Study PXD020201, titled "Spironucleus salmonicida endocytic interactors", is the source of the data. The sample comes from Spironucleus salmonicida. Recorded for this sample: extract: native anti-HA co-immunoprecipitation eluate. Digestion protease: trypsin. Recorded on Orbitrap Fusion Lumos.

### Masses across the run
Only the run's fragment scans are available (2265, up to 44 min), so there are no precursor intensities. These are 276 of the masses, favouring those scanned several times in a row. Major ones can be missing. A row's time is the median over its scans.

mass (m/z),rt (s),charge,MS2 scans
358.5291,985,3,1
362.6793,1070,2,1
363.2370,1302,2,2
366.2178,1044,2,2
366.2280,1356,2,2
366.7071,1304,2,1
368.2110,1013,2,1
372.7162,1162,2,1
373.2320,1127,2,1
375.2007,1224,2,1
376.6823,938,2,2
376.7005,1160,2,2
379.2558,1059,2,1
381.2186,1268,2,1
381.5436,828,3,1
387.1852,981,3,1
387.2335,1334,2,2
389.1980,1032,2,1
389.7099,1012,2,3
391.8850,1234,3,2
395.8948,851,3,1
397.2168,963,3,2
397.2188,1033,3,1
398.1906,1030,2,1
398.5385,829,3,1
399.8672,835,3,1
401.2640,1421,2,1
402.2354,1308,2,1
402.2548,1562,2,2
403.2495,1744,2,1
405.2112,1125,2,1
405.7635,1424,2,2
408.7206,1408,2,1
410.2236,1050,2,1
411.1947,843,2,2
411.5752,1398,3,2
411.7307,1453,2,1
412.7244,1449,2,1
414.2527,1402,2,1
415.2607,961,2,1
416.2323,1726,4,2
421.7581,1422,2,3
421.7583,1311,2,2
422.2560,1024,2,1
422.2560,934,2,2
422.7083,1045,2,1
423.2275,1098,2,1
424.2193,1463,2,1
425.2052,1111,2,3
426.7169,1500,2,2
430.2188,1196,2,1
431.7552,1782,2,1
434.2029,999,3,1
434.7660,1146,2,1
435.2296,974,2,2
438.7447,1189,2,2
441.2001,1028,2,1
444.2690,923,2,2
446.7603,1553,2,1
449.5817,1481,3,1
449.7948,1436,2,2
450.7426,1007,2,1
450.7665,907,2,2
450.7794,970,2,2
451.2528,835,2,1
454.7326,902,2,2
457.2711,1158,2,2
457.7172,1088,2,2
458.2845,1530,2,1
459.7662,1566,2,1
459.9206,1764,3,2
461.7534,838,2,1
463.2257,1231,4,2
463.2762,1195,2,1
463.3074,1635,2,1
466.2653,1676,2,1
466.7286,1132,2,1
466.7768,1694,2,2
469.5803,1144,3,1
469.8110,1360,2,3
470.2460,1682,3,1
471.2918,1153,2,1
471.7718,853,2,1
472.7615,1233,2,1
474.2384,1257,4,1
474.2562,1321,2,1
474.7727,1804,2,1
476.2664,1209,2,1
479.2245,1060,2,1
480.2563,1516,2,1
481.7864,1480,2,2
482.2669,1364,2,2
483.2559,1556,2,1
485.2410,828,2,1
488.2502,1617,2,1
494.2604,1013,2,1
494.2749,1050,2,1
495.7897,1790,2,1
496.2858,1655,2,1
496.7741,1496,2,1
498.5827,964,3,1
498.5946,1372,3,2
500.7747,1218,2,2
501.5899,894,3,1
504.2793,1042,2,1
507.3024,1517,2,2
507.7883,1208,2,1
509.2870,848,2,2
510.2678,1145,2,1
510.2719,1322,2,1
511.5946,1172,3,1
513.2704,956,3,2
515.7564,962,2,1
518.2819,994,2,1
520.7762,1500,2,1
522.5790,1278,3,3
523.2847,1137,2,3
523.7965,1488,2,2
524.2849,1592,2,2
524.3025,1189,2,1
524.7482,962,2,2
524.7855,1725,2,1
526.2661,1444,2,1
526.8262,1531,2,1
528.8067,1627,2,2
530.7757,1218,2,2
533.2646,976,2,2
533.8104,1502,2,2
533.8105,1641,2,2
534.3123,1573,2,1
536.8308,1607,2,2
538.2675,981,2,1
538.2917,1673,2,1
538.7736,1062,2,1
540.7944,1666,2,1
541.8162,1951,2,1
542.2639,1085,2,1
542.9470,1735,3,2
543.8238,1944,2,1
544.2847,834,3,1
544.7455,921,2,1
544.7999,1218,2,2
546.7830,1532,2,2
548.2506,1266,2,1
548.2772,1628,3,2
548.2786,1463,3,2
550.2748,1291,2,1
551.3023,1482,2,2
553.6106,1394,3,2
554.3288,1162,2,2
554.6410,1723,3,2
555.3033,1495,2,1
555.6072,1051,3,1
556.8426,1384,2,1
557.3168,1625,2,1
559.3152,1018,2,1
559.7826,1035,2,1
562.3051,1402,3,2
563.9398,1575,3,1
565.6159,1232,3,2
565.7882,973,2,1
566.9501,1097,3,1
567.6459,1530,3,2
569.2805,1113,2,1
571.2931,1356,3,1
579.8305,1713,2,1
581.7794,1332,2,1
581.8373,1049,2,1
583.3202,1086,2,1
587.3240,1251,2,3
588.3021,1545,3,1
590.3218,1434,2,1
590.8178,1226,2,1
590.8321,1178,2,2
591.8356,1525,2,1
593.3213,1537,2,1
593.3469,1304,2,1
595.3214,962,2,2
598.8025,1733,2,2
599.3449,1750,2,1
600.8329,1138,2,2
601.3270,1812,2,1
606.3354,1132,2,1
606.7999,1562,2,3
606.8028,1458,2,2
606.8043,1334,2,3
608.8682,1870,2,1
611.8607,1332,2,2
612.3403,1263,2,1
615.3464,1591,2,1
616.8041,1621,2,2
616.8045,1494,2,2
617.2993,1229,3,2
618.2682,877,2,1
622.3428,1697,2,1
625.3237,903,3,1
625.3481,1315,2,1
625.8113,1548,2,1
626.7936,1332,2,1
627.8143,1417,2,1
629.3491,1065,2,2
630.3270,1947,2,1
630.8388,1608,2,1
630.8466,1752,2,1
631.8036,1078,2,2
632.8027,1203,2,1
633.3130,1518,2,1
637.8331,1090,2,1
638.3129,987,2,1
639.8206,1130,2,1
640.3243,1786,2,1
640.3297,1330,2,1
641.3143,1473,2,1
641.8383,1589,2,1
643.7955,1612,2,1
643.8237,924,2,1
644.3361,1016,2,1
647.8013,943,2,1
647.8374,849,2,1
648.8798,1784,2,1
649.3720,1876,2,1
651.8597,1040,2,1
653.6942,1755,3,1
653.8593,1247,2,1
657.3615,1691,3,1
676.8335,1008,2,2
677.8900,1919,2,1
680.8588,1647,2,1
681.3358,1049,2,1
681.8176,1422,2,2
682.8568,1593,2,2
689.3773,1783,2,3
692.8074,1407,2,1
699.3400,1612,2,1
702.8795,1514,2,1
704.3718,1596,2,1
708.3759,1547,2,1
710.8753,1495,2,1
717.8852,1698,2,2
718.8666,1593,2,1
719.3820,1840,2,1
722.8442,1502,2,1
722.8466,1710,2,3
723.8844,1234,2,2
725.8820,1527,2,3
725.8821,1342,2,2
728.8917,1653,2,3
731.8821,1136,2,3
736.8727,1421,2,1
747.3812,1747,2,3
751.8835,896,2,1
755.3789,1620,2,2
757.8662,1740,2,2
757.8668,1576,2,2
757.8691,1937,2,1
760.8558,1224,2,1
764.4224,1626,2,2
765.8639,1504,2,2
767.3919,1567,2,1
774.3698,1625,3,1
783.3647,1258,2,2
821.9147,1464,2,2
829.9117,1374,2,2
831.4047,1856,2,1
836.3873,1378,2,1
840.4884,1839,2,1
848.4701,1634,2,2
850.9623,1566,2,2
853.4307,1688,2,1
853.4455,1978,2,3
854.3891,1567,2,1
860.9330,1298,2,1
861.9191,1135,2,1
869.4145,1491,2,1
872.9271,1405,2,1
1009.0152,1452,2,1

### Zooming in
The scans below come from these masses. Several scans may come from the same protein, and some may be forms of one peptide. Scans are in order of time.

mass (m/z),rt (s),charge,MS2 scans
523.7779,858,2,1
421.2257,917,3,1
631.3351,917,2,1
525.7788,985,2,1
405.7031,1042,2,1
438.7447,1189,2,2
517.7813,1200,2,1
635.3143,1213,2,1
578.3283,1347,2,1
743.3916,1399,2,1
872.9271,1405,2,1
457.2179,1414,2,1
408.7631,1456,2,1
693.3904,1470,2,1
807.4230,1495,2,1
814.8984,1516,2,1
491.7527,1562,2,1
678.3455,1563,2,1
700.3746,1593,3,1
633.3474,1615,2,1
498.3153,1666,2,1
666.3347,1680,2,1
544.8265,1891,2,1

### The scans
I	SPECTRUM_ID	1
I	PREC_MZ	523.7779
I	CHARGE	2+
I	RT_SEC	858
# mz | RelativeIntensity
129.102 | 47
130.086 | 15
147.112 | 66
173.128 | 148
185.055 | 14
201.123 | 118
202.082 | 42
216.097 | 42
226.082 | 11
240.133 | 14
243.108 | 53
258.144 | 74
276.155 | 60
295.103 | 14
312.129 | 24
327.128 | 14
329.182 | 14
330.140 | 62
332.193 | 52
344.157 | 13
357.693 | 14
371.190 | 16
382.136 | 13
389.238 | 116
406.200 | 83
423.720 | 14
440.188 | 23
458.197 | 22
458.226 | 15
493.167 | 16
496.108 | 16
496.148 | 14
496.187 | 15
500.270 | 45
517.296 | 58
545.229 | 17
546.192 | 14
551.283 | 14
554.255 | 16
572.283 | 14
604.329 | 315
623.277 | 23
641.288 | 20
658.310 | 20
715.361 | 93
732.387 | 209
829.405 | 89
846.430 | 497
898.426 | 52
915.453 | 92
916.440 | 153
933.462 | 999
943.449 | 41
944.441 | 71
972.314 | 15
Call: ISNQSQLEK
Estimated probability: 0.99
Source protein: Uncharacterized protein (SS50377_11143, V6LWA9)
Matched peaks:
ion	m/z
y8	933.462
y7	846.430
y5	604.329
y6	732.387
y8-17	916.440
a2	173.128
b2	201.123
y3	389.238
y6-17	715.361
y8-18	915.453
y7-17	829.405
y2-18	258.144
y1	147.112
internal SNQ	330.140
y2	276.155
y4	517.296
internal NQ	243.108
y1-18	129.102
y4-17	500.270
internal SN	202.082
internal QS	216.097
internal SNQ-18	312.129
internal NQSQ	458.197
b6	658.310
b6-17	641.288
internal QLE	371.190
y8-18^2	458.226
y1-17	130.086
y7^2	423.720
internal SQL	329.182
y6-18^2	357.693
internal QSQ	344.157

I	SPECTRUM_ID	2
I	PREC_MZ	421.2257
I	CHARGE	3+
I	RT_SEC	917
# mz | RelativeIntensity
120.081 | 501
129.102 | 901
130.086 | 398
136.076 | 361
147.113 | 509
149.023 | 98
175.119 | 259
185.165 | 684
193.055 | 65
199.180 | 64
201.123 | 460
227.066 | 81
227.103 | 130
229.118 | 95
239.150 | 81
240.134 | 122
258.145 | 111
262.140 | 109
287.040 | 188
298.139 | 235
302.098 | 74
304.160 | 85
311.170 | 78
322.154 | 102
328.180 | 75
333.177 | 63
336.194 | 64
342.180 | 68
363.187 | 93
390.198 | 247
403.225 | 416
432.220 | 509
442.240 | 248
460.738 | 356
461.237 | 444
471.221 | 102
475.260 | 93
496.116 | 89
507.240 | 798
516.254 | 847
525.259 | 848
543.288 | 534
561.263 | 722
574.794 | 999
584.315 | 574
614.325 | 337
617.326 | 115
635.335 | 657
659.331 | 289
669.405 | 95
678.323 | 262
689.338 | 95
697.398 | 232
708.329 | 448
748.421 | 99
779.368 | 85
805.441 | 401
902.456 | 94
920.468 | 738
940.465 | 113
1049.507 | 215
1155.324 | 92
Call: IVEDGLKGSSEK
Estimated probability: 0.99
Source protein: Uncharacterized protein (SS50377_11143, V6LWA9)
Matched peaks:
ion	m/z
y11^2	574.794
y1-18	129.102
y10^2	525.259
y10-18^2	516.254
y5	507.240
y9	920.468
a2	185.165
y6	635.335
y1	147.113
internal VE-28	201.123
y8^2	403.225
y8	805.441
y1-17	130.086
y9^2	460.738
y10	1049.507
y6-18	617.326
y2-18	258.145
y7	748.421
internal VE	229.118
y9-18	902.456
y3	363.187
internal EDG	302.098

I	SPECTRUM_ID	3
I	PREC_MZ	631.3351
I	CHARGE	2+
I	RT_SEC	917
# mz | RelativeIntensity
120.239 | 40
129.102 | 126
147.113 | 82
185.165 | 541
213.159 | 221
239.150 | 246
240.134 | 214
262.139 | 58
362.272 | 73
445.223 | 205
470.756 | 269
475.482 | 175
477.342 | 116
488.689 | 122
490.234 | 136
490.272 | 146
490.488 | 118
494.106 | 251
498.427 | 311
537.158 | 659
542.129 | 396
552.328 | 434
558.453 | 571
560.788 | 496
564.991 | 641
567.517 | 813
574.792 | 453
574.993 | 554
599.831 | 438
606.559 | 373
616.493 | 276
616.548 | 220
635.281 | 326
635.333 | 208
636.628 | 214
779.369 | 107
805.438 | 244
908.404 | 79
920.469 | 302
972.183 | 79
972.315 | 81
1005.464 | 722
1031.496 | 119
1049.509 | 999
The same neutral mass as scan 2, in a different charge state and at about the same time. Shared peaks include scan 2's y1, y6, y8, y9, y10 and y11^2.
Call: IVEDGLKGSSEK
Estimated probability: 0.99
Source protein: Uncharacterized protein (SS50377_11143, V6LWA9)
Matched peaks:
ion	m/z
y10	1049.509
a2	185.165
y11^2	574.792
y9	920.469
y8	805.438
b2	213.159
y6	635.333
y1-18	129.102
y10-18	1031.496
y1	147.113

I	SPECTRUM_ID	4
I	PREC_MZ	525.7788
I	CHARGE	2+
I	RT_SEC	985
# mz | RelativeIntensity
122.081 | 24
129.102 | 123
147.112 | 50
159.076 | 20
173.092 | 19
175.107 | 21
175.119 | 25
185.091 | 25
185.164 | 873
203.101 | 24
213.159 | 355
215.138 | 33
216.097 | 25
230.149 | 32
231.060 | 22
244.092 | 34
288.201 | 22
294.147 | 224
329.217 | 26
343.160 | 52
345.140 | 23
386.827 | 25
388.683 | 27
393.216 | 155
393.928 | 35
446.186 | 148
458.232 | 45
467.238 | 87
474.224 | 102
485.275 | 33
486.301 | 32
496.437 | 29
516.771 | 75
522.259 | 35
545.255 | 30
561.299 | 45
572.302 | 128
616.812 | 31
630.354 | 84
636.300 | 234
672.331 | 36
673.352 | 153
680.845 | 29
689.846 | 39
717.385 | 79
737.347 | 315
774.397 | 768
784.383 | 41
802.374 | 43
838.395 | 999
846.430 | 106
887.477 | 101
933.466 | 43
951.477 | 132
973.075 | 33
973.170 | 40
Call: VLTTNEVM(ox)K
Estimated probability: 0.99
Source protein: Uncharacterized protein (SS50377_11143, V6LWA9)
Matched peaks:
ion	m/z
y7	838.395
a2	185.164
y7-64	774.397
b2	213.159
y6	737.347
y5	636.300
y2	294.147
y3	393.216
y6-64	673.352
internal TTNE	446.186
y8	951.477
y5-64	572.302
y1-18	129.102
y8-64	887.477
y8-18^2	467.238
parent-18^2	516.771
internal NEV	343.160
y1	147.112
y8-18	933.466
y4	522.259
internal NE	244.092
internal LT	215.138
y2-64	230.149
y3-64	329.217
internal TN	216.097
internal TT-18	185.091
internal TT	203.101
internal TNE	345.140
internal TT-28	175.107

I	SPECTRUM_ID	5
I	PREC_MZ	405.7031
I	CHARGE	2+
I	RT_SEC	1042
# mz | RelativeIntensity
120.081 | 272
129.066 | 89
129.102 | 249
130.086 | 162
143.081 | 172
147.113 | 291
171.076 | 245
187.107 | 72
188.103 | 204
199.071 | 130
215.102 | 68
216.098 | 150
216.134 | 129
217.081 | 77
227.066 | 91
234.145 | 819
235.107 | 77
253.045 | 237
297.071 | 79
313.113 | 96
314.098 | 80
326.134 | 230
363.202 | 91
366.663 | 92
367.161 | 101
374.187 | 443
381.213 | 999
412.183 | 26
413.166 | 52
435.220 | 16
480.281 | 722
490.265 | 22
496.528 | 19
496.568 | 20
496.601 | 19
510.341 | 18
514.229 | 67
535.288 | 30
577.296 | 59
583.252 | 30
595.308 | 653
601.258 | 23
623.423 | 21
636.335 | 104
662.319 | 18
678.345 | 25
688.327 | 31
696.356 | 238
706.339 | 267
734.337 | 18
Call: NTDVFSK
Estimated probability: 0.99
Source protein: Uncharacterized protein (SS50377_11143, V6LWA9)
Matched peaks:
ion	m/z
y3	381.213
y2	234.145
y4	480.281
y5	595.308
y1	147.113
Imm-F	120.081
y1-18	129.102
y6	696.356
a2	188.103
y1-17	130.086
b2	216.098
b2-17	199.071
y2-18	216.134
b3-18	313.113
y3-18	363.202
b3-17	314.098
internal FS	235.107
internal TD	217.081
internal DV-28	187.107
internal DV	215.102
y5-18	577.296
b4-17	413.166
b4-18	412.183
y6-18	678.345

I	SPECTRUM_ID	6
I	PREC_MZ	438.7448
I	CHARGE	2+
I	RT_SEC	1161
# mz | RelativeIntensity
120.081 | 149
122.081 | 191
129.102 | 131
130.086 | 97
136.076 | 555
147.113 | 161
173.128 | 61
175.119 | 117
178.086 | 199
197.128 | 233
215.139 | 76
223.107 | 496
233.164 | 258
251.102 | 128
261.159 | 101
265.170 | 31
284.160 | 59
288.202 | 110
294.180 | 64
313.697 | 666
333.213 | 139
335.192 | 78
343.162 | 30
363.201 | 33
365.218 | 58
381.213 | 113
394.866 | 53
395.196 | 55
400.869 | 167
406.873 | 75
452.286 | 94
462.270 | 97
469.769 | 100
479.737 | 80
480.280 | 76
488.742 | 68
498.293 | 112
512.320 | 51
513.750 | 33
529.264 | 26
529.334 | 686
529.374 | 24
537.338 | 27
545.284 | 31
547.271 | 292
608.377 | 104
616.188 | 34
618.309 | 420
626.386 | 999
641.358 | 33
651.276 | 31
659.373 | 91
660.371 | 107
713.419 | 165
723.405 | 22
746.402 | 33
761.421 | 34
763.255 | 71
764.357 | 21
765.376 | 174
Call: YSPPVSVK
Estimated probability: 0.99
Source protein: Uncharacterized protein (SS50377_11143, V6LWA9)
Matched peaks:
ion	m/z
y6	626.386
y5	529.334
y6^2	313.697
Imm-Y	136.076
a2	223.107
internal PV	197.128
y7	713.419
y1	147.113
y3	333.213
y1-18	129.102
b2	251.102
internal SPPV	381.213
y6-18	608.377
y1-17	130.086
internal PPVSV	480.280
internal PPV	294.180
internal PVS	284.160
y5^2	265.170

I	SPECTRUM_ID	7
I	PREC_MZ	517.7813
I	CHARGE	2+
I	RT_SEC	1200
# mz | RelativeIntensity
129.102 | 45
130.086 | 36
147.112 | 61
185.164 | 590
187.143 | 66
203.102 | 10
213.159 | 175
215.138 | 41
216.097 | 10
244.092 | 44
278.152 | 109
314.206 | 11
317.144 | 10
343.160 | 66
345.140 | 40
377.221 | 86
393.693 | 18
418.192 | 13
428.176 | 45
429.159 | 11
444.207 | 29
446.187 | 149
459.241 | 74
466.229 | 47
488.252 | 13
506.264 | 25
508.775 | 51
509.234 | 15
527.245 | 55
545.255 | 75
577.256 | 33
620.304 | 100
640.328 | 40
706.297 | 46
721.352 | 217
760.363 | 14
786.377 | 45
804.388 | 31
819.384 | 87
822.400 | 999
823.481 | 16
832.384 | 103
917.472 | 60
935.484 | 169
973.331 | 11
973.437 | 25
Relative to scan 4, the neutral mass is about 16.00 Da lighter. The peaks in common include that scan's b2 and y1. Shifted by that mass: scan 4's y2 to 278.152, y3 to 377.221, y4 to 506.264, y5 to 620.304, y6 to 721.352.
Call: VLTTNEVMK
Estimated probability: 0.99
Source protein: Uncharacterized protein (SS50377_11143, V6LWA9)
Matched peaks:
ion	m/z
y7	822.400
a2	185.164
y6	721.352
b2	213.159
y8	935.484
internal TTNE	446.187
y2	278.152
y5	620.304
y3	377.221
y8-18^2	459.241
internal NEV	343.160
internal LT-28	187.143
y1	147.112
y8-18	917.472
parent-18^2	508.775
y1-18	129.102
internal NE	244.092
internal LT	215.138
internal TNE	345.140
b6-18	640.328
y1-17	130.086
y7-18	804.388
internal TNEV	444.207
y4	506.264
y4-18	488.252
b3	314.206
internal TTN	317.144
internal TN	216.097
internal TT	203.102

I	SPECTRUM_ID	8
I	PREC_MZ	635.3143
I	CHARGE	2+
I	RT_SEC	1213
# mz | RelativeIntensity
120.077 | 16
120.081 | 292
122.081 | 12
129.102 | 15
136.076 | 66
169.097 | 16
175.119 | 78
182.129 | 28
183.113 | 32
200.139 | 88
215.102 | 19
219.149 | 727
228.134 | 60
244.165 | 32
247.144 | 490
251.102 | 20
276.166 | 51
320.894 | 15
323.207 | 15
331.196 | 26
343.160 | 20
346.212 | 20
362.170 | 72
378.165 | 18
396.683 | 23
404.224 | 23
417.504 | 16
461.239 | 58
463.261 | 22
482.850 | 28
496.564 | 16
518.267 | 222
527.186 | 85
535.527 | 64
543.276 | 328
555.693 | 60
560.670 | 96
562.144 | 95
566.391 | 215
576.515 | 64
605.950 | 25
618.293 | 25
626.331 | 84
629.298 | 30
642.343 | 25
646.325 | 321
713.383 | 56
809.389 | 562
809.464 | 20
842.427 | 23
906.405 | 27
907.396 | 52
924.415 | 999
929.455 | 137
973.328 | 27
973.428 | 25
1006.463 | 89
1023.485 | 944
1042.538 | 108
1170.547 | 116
Call: VFVDYQNQTR
Estimated probability: 0.99
Source protein: Uncharacterized protein (SS50377_11143, V6LWA9)
Matched peaks:
ion	m/z
y7	924.415
y8	1023.485
a2	219.149
y6	809.389
b2	247.144
y5	646.325
Imm-F	120.081
y4	518.267
y9	1170.547
y8-17	1006.463
y1	175.119
internal FVD	362.170
Imm-Y	136.076
b4	461.239
y7-17	907.396
y2	276.166
y5-17	629.298
y7-18	906.405
y6-17^2	396.683
y3	404.224
b3	346.212
internal VD	215.102
internal VDY	378.165

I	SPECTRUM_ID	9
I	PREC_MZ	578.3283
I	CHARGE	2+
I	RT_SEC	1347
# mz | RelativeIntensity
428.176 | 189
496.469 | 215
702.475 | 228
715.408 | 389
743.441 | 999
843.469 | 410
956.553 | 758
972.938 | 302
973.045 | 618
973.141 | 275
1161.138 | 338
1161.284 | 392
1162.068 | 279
Call: AQLQDAIIQR
Estimated probability: 0.90
Source protein: Uncharacterized protein (SS50377_27914, A0A9P8RUP8)
Matched peaks:
ion	m/z
y8	956.553
y7	843.469
y6	715.408

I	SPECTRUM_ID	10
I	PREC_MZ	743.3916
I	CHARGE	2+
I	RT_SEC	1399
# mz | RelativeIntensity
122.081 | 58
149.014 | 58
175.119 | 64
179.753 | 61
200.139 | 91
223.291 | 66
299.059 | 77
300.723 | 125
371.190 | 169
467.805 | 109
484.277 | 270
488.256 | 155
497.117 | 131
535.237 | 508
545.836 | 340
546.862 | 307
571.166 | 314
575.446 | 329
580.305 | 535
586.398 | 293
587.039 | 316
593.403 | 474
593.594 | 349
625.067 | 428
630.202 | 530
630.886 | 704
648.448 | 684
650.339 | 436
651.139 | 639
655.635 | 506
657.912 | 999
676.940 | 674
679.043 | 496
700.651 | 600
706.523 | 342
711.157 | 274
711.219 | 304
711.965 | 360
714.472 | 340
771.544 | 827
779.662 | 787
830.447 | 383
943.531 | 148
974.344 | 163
Call: NLNNSLTQLGQQR
Estimated probability: 0.80
Source protein: Uncharacterized protein (SS50377_11143, V6LWA9), if the peptide is right
Matched peaks:
ion	m/z
y7	830.447
y4	488.256
y8	943.531
a2	200.139
y1	175.119

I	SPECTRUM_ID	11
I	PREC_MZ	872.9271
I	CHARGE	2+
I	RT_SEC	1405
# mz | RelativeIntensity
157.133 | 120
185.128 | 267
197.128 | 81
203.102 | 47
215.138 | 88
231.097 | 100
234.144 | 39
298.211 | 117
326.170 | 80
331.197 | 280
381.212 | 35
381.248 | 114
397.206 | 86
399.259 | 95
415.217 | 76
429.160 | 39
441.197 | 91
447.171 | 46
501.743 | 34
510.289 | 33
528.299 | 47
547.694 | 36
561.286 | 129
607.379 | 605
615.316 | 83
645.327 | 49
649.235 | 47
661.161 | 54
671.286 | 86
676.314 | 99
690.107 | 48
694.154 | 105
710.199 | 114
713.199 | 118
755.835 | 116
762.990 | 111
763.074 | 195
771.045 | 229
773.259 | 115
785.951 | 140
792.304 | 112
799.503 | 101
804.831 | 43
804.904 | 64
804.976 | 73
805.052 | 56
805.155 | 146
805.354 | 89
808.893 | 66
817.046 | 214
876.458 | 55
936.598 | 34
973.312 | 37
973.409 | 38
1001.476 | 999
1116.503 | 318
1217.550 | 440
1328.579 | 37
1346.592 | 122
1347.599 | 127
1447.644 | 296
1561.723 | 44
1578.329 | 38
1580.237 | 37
Call: ALITETDPVEDTEPSK
Estimated probability: 0.99
Source protein: Uncharacterized protein (SS50377_11143, V6LWA9)
Matched peaks:
ion	m/z
y9	1001.476
y11	1217.550
y10	1116.503
y13	1447.644
y3	331.197
b2	185.128
y5	561.286
y12+i	1347.599
y12	1346.592
a2	157.133
b3	298.211
b4-18	381.248
internal TE	231.097
y6	676.314
b4	399.259
internal DPVE	441.197
y7	805.354
internal IT	215.138
internal PVEDTE	671.286
internal PV	197.128
internal PVE	326.170
internal TE-28	203.102
b5	528.299
internal TETD	447.171
y2	234.144
y12-18	1328.579
b5-18	510.289

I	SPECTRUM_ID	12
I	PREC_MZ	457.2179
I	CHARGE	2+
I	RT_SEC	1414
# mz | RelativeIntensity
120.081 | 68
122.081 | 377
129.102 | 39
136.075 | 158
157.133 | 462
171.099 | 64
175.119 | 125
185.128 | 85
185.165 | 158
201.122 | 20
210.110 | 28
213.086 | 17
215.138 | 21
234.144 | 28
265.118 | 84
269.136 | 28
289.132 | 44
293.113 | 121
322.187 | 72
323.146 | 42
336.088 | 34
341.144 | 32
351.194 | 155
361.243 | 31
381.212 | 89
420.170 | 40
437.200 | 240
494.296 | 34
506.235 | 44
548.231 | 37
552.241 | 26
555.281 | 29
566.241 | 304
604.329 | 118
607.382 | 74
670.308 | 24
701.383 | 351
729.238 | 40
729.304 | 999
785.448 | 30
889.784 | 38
Call: AIYEMMR
Estimated probability: 0.98
Source protein: Uncharacterized protein (SS50377_11143, V6LWA9)
Matched peaks:
ion	m/z
y5	729.304
a2	157.133
y4	566.241
y3	437.200
Imm-Y	136.075
y1	175.119
internal YE	293.113
b2	185.128
internal YE-28	265.118
y2-17	289.132
y3-17	420.170
y4-18	548.231

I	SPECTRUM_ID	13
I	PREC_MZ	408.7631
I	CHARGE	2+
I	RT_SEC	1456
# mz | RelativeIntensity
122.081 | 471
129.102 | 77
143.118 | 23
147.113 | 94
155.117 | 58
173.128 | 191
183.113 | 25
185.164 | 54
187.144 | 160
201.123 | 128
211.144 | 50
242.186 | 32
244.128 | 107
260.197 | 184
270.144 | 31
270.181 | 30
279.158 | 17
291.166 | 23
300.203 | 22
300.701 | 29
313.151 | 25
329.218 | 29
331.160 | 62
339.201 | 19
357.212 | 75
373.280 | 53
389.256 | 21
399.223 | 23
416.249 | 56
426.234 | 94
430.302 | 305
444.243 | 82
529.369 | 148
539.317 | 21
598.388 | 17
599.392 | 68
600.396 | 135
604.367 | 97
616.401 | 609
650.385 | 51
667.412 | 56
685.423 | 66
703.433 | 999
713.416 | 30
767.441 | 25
Call: LSSVGLLK
Estimated probability: 0.99
Source protein: Uncharacterized protein (SS50377_11143, V6LWA9)
Matched peaks:
ion	m/z
y7	703.433
y6	616.401
y4	430.302
a2	173.128
y2	260.197
y5	529.369
b2	201.123
internal SVG	244.128
b5-18	426.234
y1	147.113
b5	444.243
y1-18	129.102
internal SVGL	357.212
y7-18	685.423
internal SSVG	331.160
a5	416.249
y3	373.280
y2-18	242.186
b3-18	270.144
internal VGL	270.181
b2-18	183.113
b6-18	539.317
y6-18	598.388

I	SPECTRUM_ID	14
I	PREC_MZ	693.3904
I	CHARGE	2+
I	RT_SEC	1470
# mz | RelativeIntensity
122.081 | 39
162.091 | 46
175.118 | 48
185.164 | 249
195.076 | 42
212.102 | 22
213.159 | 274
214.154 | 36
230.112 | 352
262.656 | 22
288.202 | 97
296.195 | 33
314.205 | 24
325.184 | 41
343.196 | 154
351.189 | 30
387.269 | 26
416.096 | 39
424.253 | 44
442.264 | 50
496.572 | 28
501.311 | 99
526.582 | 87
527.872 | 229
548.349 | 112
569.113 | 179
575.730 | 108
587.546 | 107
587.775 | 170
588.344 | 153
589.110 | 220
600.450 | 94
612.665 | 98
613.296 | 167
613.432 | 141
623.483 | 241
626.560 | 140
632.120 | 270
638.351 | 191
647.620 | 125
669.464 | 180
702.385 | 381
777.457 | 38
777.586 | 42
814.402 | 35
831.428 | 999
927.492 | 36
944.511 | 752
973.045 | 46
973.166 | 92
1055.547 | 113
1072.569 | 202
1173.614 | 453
Call: VLTQIENSNVLR
Estimated probability: 0.99
Source protein: Uncharacterized protein (SS50377_11143, V6LWA9)
Matched peaks:
ion	m/z
y7	831.428
y8	944.511
y10	1173.614
y6	702.385
internal TQ	230.112
b2	213.159
a2	185.164
y9	1072.569
internal LTQ	343.196
y5	588.344
y9-17	1055.547
y4	501.311
y2	288.202
b4	442.264
y1	175.118
b4-18	424.253
internal LTQ-18	325.184
y8-17	927.492
y7-17	814.402
b3-18	296.195
y3	387.269
b3	314.205
internal TQ-18	212.102

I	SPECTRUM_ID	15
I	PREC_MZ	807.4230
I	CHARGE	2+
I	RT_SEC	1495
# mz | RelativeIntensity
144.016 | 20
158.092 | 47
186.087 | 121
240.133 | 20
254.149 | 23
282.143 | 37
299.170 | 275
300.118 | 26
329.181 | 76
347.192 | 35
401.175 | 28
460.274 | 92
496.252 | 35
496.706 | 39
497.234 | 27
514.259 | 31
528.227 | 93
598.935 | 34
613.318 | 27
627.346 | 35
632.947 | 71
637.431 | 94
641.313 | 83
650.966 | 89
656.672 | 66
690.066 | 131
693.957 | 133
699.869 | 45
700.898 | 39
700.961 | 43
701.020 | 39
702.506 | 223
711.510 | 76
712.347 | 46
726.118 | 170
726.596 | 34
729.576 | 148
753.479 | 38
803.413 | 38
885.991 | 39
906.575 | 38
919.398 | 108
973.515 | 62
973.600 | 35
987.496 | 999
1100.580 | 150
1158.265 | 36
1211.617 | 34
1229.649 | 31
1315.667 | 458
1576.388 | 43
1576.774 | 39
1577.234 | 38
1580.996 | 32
Call: NAISQLPSDEVIAEK
Estimated probability: 0.99
Source protein: Uncharacterized protein (SS50377_11143, V6LWA9)
Matched peaks:
ion	m/z
y9	987.496
y12	1315.667
b3	299.170
y10	1100.580
b2	186.087
internal PSDEV	528.227
y4	460.274
internal PSDEVI	641.313
y3-18	329.181
a2	158.092
y7	803.413
b3-17	282.143
b6	627.346
b5-18	496.252
y3	347.192
y11-17	1211.617
b5	514.259
b5-17	497.234
internal PSD	300.118

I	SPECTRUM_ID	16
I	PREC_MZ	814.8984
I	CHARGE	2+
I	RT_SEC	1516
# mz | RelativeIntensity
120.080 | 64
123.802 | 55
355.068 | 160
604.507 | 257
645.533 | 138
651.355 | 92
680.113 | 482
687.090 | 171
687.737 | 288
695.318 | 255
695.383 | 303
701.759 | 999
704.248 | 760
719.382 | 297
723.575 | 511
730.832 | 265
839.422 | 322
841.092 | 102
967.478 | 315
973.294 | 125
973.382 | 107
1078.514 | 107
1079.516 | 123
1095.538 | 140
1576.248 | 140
Call: AFDSLQQAQSTFASK
Estimated probability: 0.60
Source protein: ABC transporter family protein (SS50377_14480, V6LN24), if the peptide is right
Matched peaks:
ion	m/z
y8	839.422
y9	967.478
y10	1095.538
y10-17+i	1079.516
y10-17	1078.514
Imm-F	120.080

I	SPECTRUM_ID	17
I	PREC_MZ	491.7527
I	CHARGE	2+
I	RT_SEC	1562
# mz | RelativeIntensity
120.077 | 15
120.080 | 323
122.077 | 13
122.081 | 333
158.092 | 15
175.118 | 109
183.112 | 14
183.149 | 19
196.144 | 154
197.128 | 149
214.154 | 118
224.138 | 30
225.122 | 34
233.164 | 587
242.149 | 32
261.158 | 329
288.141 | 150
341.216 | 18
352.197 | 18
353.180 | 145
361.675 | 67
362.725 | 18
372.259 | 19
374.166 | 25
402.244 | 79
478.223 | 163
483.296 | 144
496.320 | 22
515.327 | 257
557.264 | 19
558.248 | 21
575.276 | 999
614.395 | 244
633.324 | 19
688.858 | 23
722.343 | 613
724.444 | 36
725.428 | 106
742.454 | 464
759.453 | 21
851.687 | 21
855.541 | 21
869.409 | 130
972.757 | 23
Call: LFFPSSER
Estimated probability: 0.99
Source protein: Uncharacterized protein (SS50377_11143, V6LWA9)
Matched peaks:
ion	m/z
y5	575.276
y6	722.343
a2	233.164
b2	261.158
Imm-F	120.080
y4	478.223
y5^2	288.141
y7	869.409
y1	175.118
y6^2	361.675
y3-17	374.166
y5-17	558.248
y5-18	557.264
y1-17	158.092
Likely co-fragmented peptide: QIQVLNIR, 2+, precursor 492.30. Ions: b2 242.149, y3 402.244, y4 515.327, y5 614.395, y6 742.454, y7 855.541

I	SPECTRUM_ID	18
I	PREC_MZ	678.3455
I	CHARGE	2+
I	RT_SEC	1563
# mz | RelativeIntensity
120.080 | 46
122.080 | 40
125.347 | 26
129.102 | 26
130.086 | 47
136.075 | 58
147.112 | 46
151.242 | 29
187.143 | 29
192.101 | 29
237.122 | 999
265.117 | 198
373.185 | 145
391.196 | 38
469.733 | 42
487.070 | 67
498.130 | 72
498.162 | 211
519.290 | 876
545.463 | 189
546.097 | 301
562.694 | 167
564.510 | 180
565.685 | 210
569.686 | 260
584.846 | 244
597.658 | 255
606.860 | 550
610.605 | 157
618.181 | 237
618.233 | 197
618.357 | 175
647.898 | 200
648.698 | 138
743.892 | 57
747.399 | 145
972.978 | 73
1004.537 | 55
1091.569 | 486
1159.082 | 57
Call: TYSGSLEVPFQK
Estimated probability: 0.99
Source protein: Uncharacterized protein (SS50377_11143, V6LWA9)
Matched peaks:
ion	m/z
a2	237.122
y4	519.290
y10	1091.569
b2	265.117
y5	618.357
y6	747.399
internal PFQ	373.185
Imm-Y	136.075
y9	1004.537
y1-17	130.086
y1	147.112
Imm-F	120.080
y1-18	129.102

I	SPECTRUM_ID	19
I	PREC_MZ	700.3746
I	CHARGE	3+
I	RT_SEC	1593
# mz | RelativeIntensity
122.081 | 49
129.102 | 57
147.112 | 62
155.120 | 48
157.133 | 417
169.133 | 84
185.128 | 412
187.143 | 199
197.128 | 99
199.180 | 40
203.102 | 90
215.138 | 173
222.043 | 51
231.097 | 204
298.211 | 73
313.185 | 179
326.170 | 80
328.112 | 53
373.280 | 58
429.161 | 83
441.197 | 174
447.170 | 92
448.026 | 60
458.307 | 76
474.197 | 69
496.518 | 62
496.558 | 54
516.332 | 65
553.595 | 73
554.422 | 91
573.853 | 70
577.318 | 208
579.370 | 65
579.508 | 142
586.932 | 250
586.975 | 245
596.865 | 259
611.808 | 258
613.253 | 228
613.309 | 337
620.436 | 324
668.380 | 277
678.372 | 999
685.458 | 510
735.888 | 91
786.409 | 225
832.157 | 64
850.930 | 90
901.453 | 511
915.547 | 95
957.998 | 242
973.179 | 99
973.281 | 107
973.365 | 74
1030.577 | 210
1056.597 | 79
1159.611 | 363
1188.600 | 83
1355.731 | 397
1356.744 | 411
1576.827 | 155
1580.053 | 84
Against scan 11, this peptide measures about 354.26 Da heavier. Recurring here: scan 11's b2 and b3. Moved by the same mass: that scan's y3 to 685.458 (y6 here), y5 to 915.547 (y8 here), y6 to 1030.577 (y9 here), y7 to 1159.611 (y10 here), y9 to 1355.731 (y12 here).
Call: ALITETDPVEDTEPSKILK
Estimated probability: 0.99
Source protein: Uncharacterized protein (SS50377_11143, V6LWA9)
Matched peaks:
ion	m/z
y12^2	678.372
y16^2	901.453
y6	685.458
a2	157.133
b2	185.128
y12+i	1356.744
y12	1355.731
y10	1159.611
y17^2	957.998
y14^2	786.409
y9	1030.577
internal TE	231.097
y3^2	187.143
internal PSK	313.185
internal DPVE	441.197
internal IT	215.138
internal PV	197.128
y8	915.547
internal TETD	447.170
y13^2	735.888
internal TE-28	203.102
y15^2	850.930
internal PV-28	169.133
internal PVE	326.170
b3	298.211
y1	147.112
y3	373.280
y1-18	129.102

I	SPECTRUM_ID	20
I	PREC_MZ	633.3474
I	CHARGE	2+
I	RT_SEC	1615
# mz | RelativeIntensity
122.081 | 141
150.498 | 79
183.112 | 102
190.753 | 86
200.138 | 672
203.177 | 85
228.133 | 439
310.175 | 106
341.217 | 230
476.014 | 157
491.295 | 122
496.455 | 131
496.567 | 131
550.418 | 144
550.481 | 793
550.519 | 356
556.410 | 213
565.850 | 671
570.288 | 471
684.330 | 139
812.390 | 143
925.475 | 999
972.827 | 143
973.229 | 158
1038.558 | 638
Call: NLIIQNPYYK
Estimated probability: 0.99
Source protein: FAD/FMN dependent oxidoreductase (SS50377_16942, V6LG63)
Matched peaks:
ion	m/z
y7	925.475
a2	200.138
y8	1038.558
y4	570.288
b2	228.133
b3	341.217
y6	812.390
y5	684.330
y2	310.175

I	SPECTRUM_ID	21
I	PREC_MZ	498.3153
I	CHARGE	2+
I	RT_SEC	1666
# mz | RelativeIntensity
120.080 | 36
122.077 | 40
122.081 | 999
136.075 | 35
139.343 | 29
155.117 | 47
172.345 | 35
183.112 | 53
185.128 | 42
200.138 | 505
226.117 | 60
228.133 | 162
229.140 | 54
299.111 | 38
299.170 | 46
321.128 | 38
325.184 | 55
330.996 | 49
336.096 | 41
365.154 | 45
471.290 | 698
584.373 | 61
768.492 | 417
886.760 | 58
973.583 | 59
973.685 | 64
Call: NIALIPQVK
Estimated probability: 0.75
Source protein: Uncharacterized protein (SS50377_11143, V6LWA9), if the peptide is right
Matched peaks:
ion	m/z
y4	471.290
a2	200.138
y7	768.492
b2	228.133
y5	584.373
internal PQ	226.117
internal PQV	325.184
b3	299.170
internal IA	185.128

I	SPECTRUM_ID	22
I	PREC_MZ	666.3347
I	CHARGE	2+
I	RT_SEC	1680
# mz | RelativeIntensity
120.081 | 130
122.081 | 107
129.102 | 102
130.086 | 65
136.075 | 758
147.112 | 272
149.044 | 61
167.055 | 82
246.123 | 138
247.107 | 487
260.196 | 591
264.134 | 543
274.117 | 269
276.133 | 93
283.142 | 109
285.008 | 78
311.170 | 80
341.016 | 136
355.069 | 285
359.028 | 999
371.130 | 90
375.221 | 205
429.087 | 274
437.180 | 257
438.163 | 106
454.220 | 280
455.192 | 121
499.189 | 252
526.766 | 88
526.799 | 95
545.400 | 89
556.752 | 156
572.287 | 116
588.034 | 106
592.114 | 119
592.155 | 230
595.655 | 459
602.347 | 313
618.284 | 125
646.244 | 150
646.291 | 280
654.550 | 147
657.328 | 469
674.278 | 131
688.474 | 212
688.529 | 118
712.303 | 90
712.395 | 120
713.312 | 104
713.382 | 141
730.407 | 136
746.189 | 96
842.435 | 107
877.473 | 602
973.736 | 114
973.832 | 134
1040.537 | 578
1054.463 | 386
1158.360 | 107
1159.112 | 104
Call: QYYFQNIDLK
Estimated probability: 0.99
Source protein: Uncharacterized protein (SS50377_11143, V6LWA9)
Matched peaks:
ion	m/z
Imm-Y	136.075
y7	877.473
y2	260.196
y8	1040.537
a2	264.134
parent-18^2	657.328
b8-18	1054.463
y5	602.347
y1	147.112
b2-18	274.117
b3-18	437.180
y3	375.221
y6-17	713.382
y6	730.407
Imm-F	120.081
b3	455.192
y6-18	712.395
b3-17	438.163
y1-18	129.102
internal FQ	276.133
b5-18	712.303
y1-17	130.086

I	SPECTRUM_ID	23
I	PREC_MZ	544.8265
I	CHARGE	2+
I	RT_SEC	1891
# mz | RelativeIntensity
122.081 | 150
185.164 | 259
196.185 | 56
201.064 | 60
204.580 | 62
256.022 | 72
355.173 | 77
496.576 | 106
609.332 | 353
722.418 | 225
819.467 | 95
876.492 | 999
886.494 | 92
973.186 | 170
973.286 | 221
Call: LVGPLSALYR
Estimated probability: 0.90
Source protein: Uncharacterized protein (SS50377_27914, A0A9P8RUP8)
Matched peaks:
ion	m/z
y8	876.492
y5	609.332
a2	185.164
y6	722.418
y7	819.467

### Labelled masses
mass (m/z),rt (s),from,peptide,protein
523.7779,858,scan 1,ISNQSQLEK,Uncharacterized protein (V6LWA9)
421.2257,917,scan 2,IVEDGLKGSSEK,Uncharacterized protein (V6LWA9)
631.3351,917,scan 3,IVEDGLKGSSEK,Uncharacterized protein (V6LWA9)
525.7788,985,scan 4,VLTTNEVM(ox)K,Uncharacterized protein (V6LWA9)
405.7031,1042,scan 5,NTDVFSK,Uncharacterized protein (V6LWA9)
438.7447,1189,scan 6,YSPPVSVK,Uncharacterized protein (V6LWA9)
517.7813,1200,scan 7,VLTTNEVMK,Uncharacterized protein (V6LWA9)
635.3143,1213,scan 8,VFVDYQNQTR,Uncharacterized protein (V6LWA9)
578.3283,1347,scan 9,AQLQDAIIQR,Uncharacterized protein (A0A9P8RUP8)
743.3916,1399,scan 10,NLNNSLTQLGQQR (uncertain),"Uncharacterized protein (V6LWA9), if the peptide is right"
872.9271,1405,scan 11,ALITETDPVEDTEPSK,Uncharacterized protein (V6LWA9)
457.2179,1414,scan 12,AIYEMMR,Uncharacterized protein (V6LWA9)
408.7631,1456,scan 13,LSSVGLLK,Uncharacterized protein (V6LWA9)
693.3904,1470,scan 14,VLTQIENSNVLR,Uncharacterized protein (V6LWA9)
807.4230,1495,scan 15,NAISQLPSDEVIAEK,Uncharacterized protein (V6LWA9)
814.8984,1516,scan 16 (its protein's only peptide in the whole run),AFDSLQQAQSTFASK (uncertain),"ABC transporter family protein (V6LN24), if the peptide is right (rests on one peptide)"
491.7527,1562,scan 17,LFFPSSER,Uncharacterized protein (V6LWA9)
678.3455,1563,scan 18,TYSGSLEVPFQK,Uncharacterized protein (V6LWA9)
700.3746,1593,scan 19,ALITETDPVEDTEPSKILK,Uncharacterized protein (V6LWA9)
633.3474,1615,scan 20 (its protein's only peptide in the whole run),NLIIQNPYYK,FAD/FMN dependent oxidoreductase (V6LG63) (rests on one peptide)
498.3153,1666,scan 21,NIALIPQVK (uncertain),"Uncharacterized protein (V6LWA9), if the peptide is right"
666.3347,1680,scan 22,QYYFQNIDLK,Uncharacterized protein (V6LWA9)
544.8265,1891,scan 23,LVGPLSALYR,Uncharacterized protein (A0A9P8RUP8)

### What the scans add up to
- Scans 1, 2, 3, 4, 5, 6, 7, 8, 11, 12, 13, 14, 15, 17, 18, 19 and 22: 15 peptides of Uncharacterized protein (SS50377_11143, V6LWA9). These scans cover residues 500-509, 516-523, 613-622, 662-681, 1038-1049, 1111-1129, 1230-1237, 1255-1261, 1426-1440, 1489-1497, 1568-1574, 1712-1723 and 2131-2139 of its 2216 residues. Scans 10 and 21 may belong here too.
- Scans 9 and 23: 2 peptides of Uncharacterized protein (SS50377_27914, A0A9P8RUP8). These scans cover residues 446-455 and 555-564 of its 1148 residues.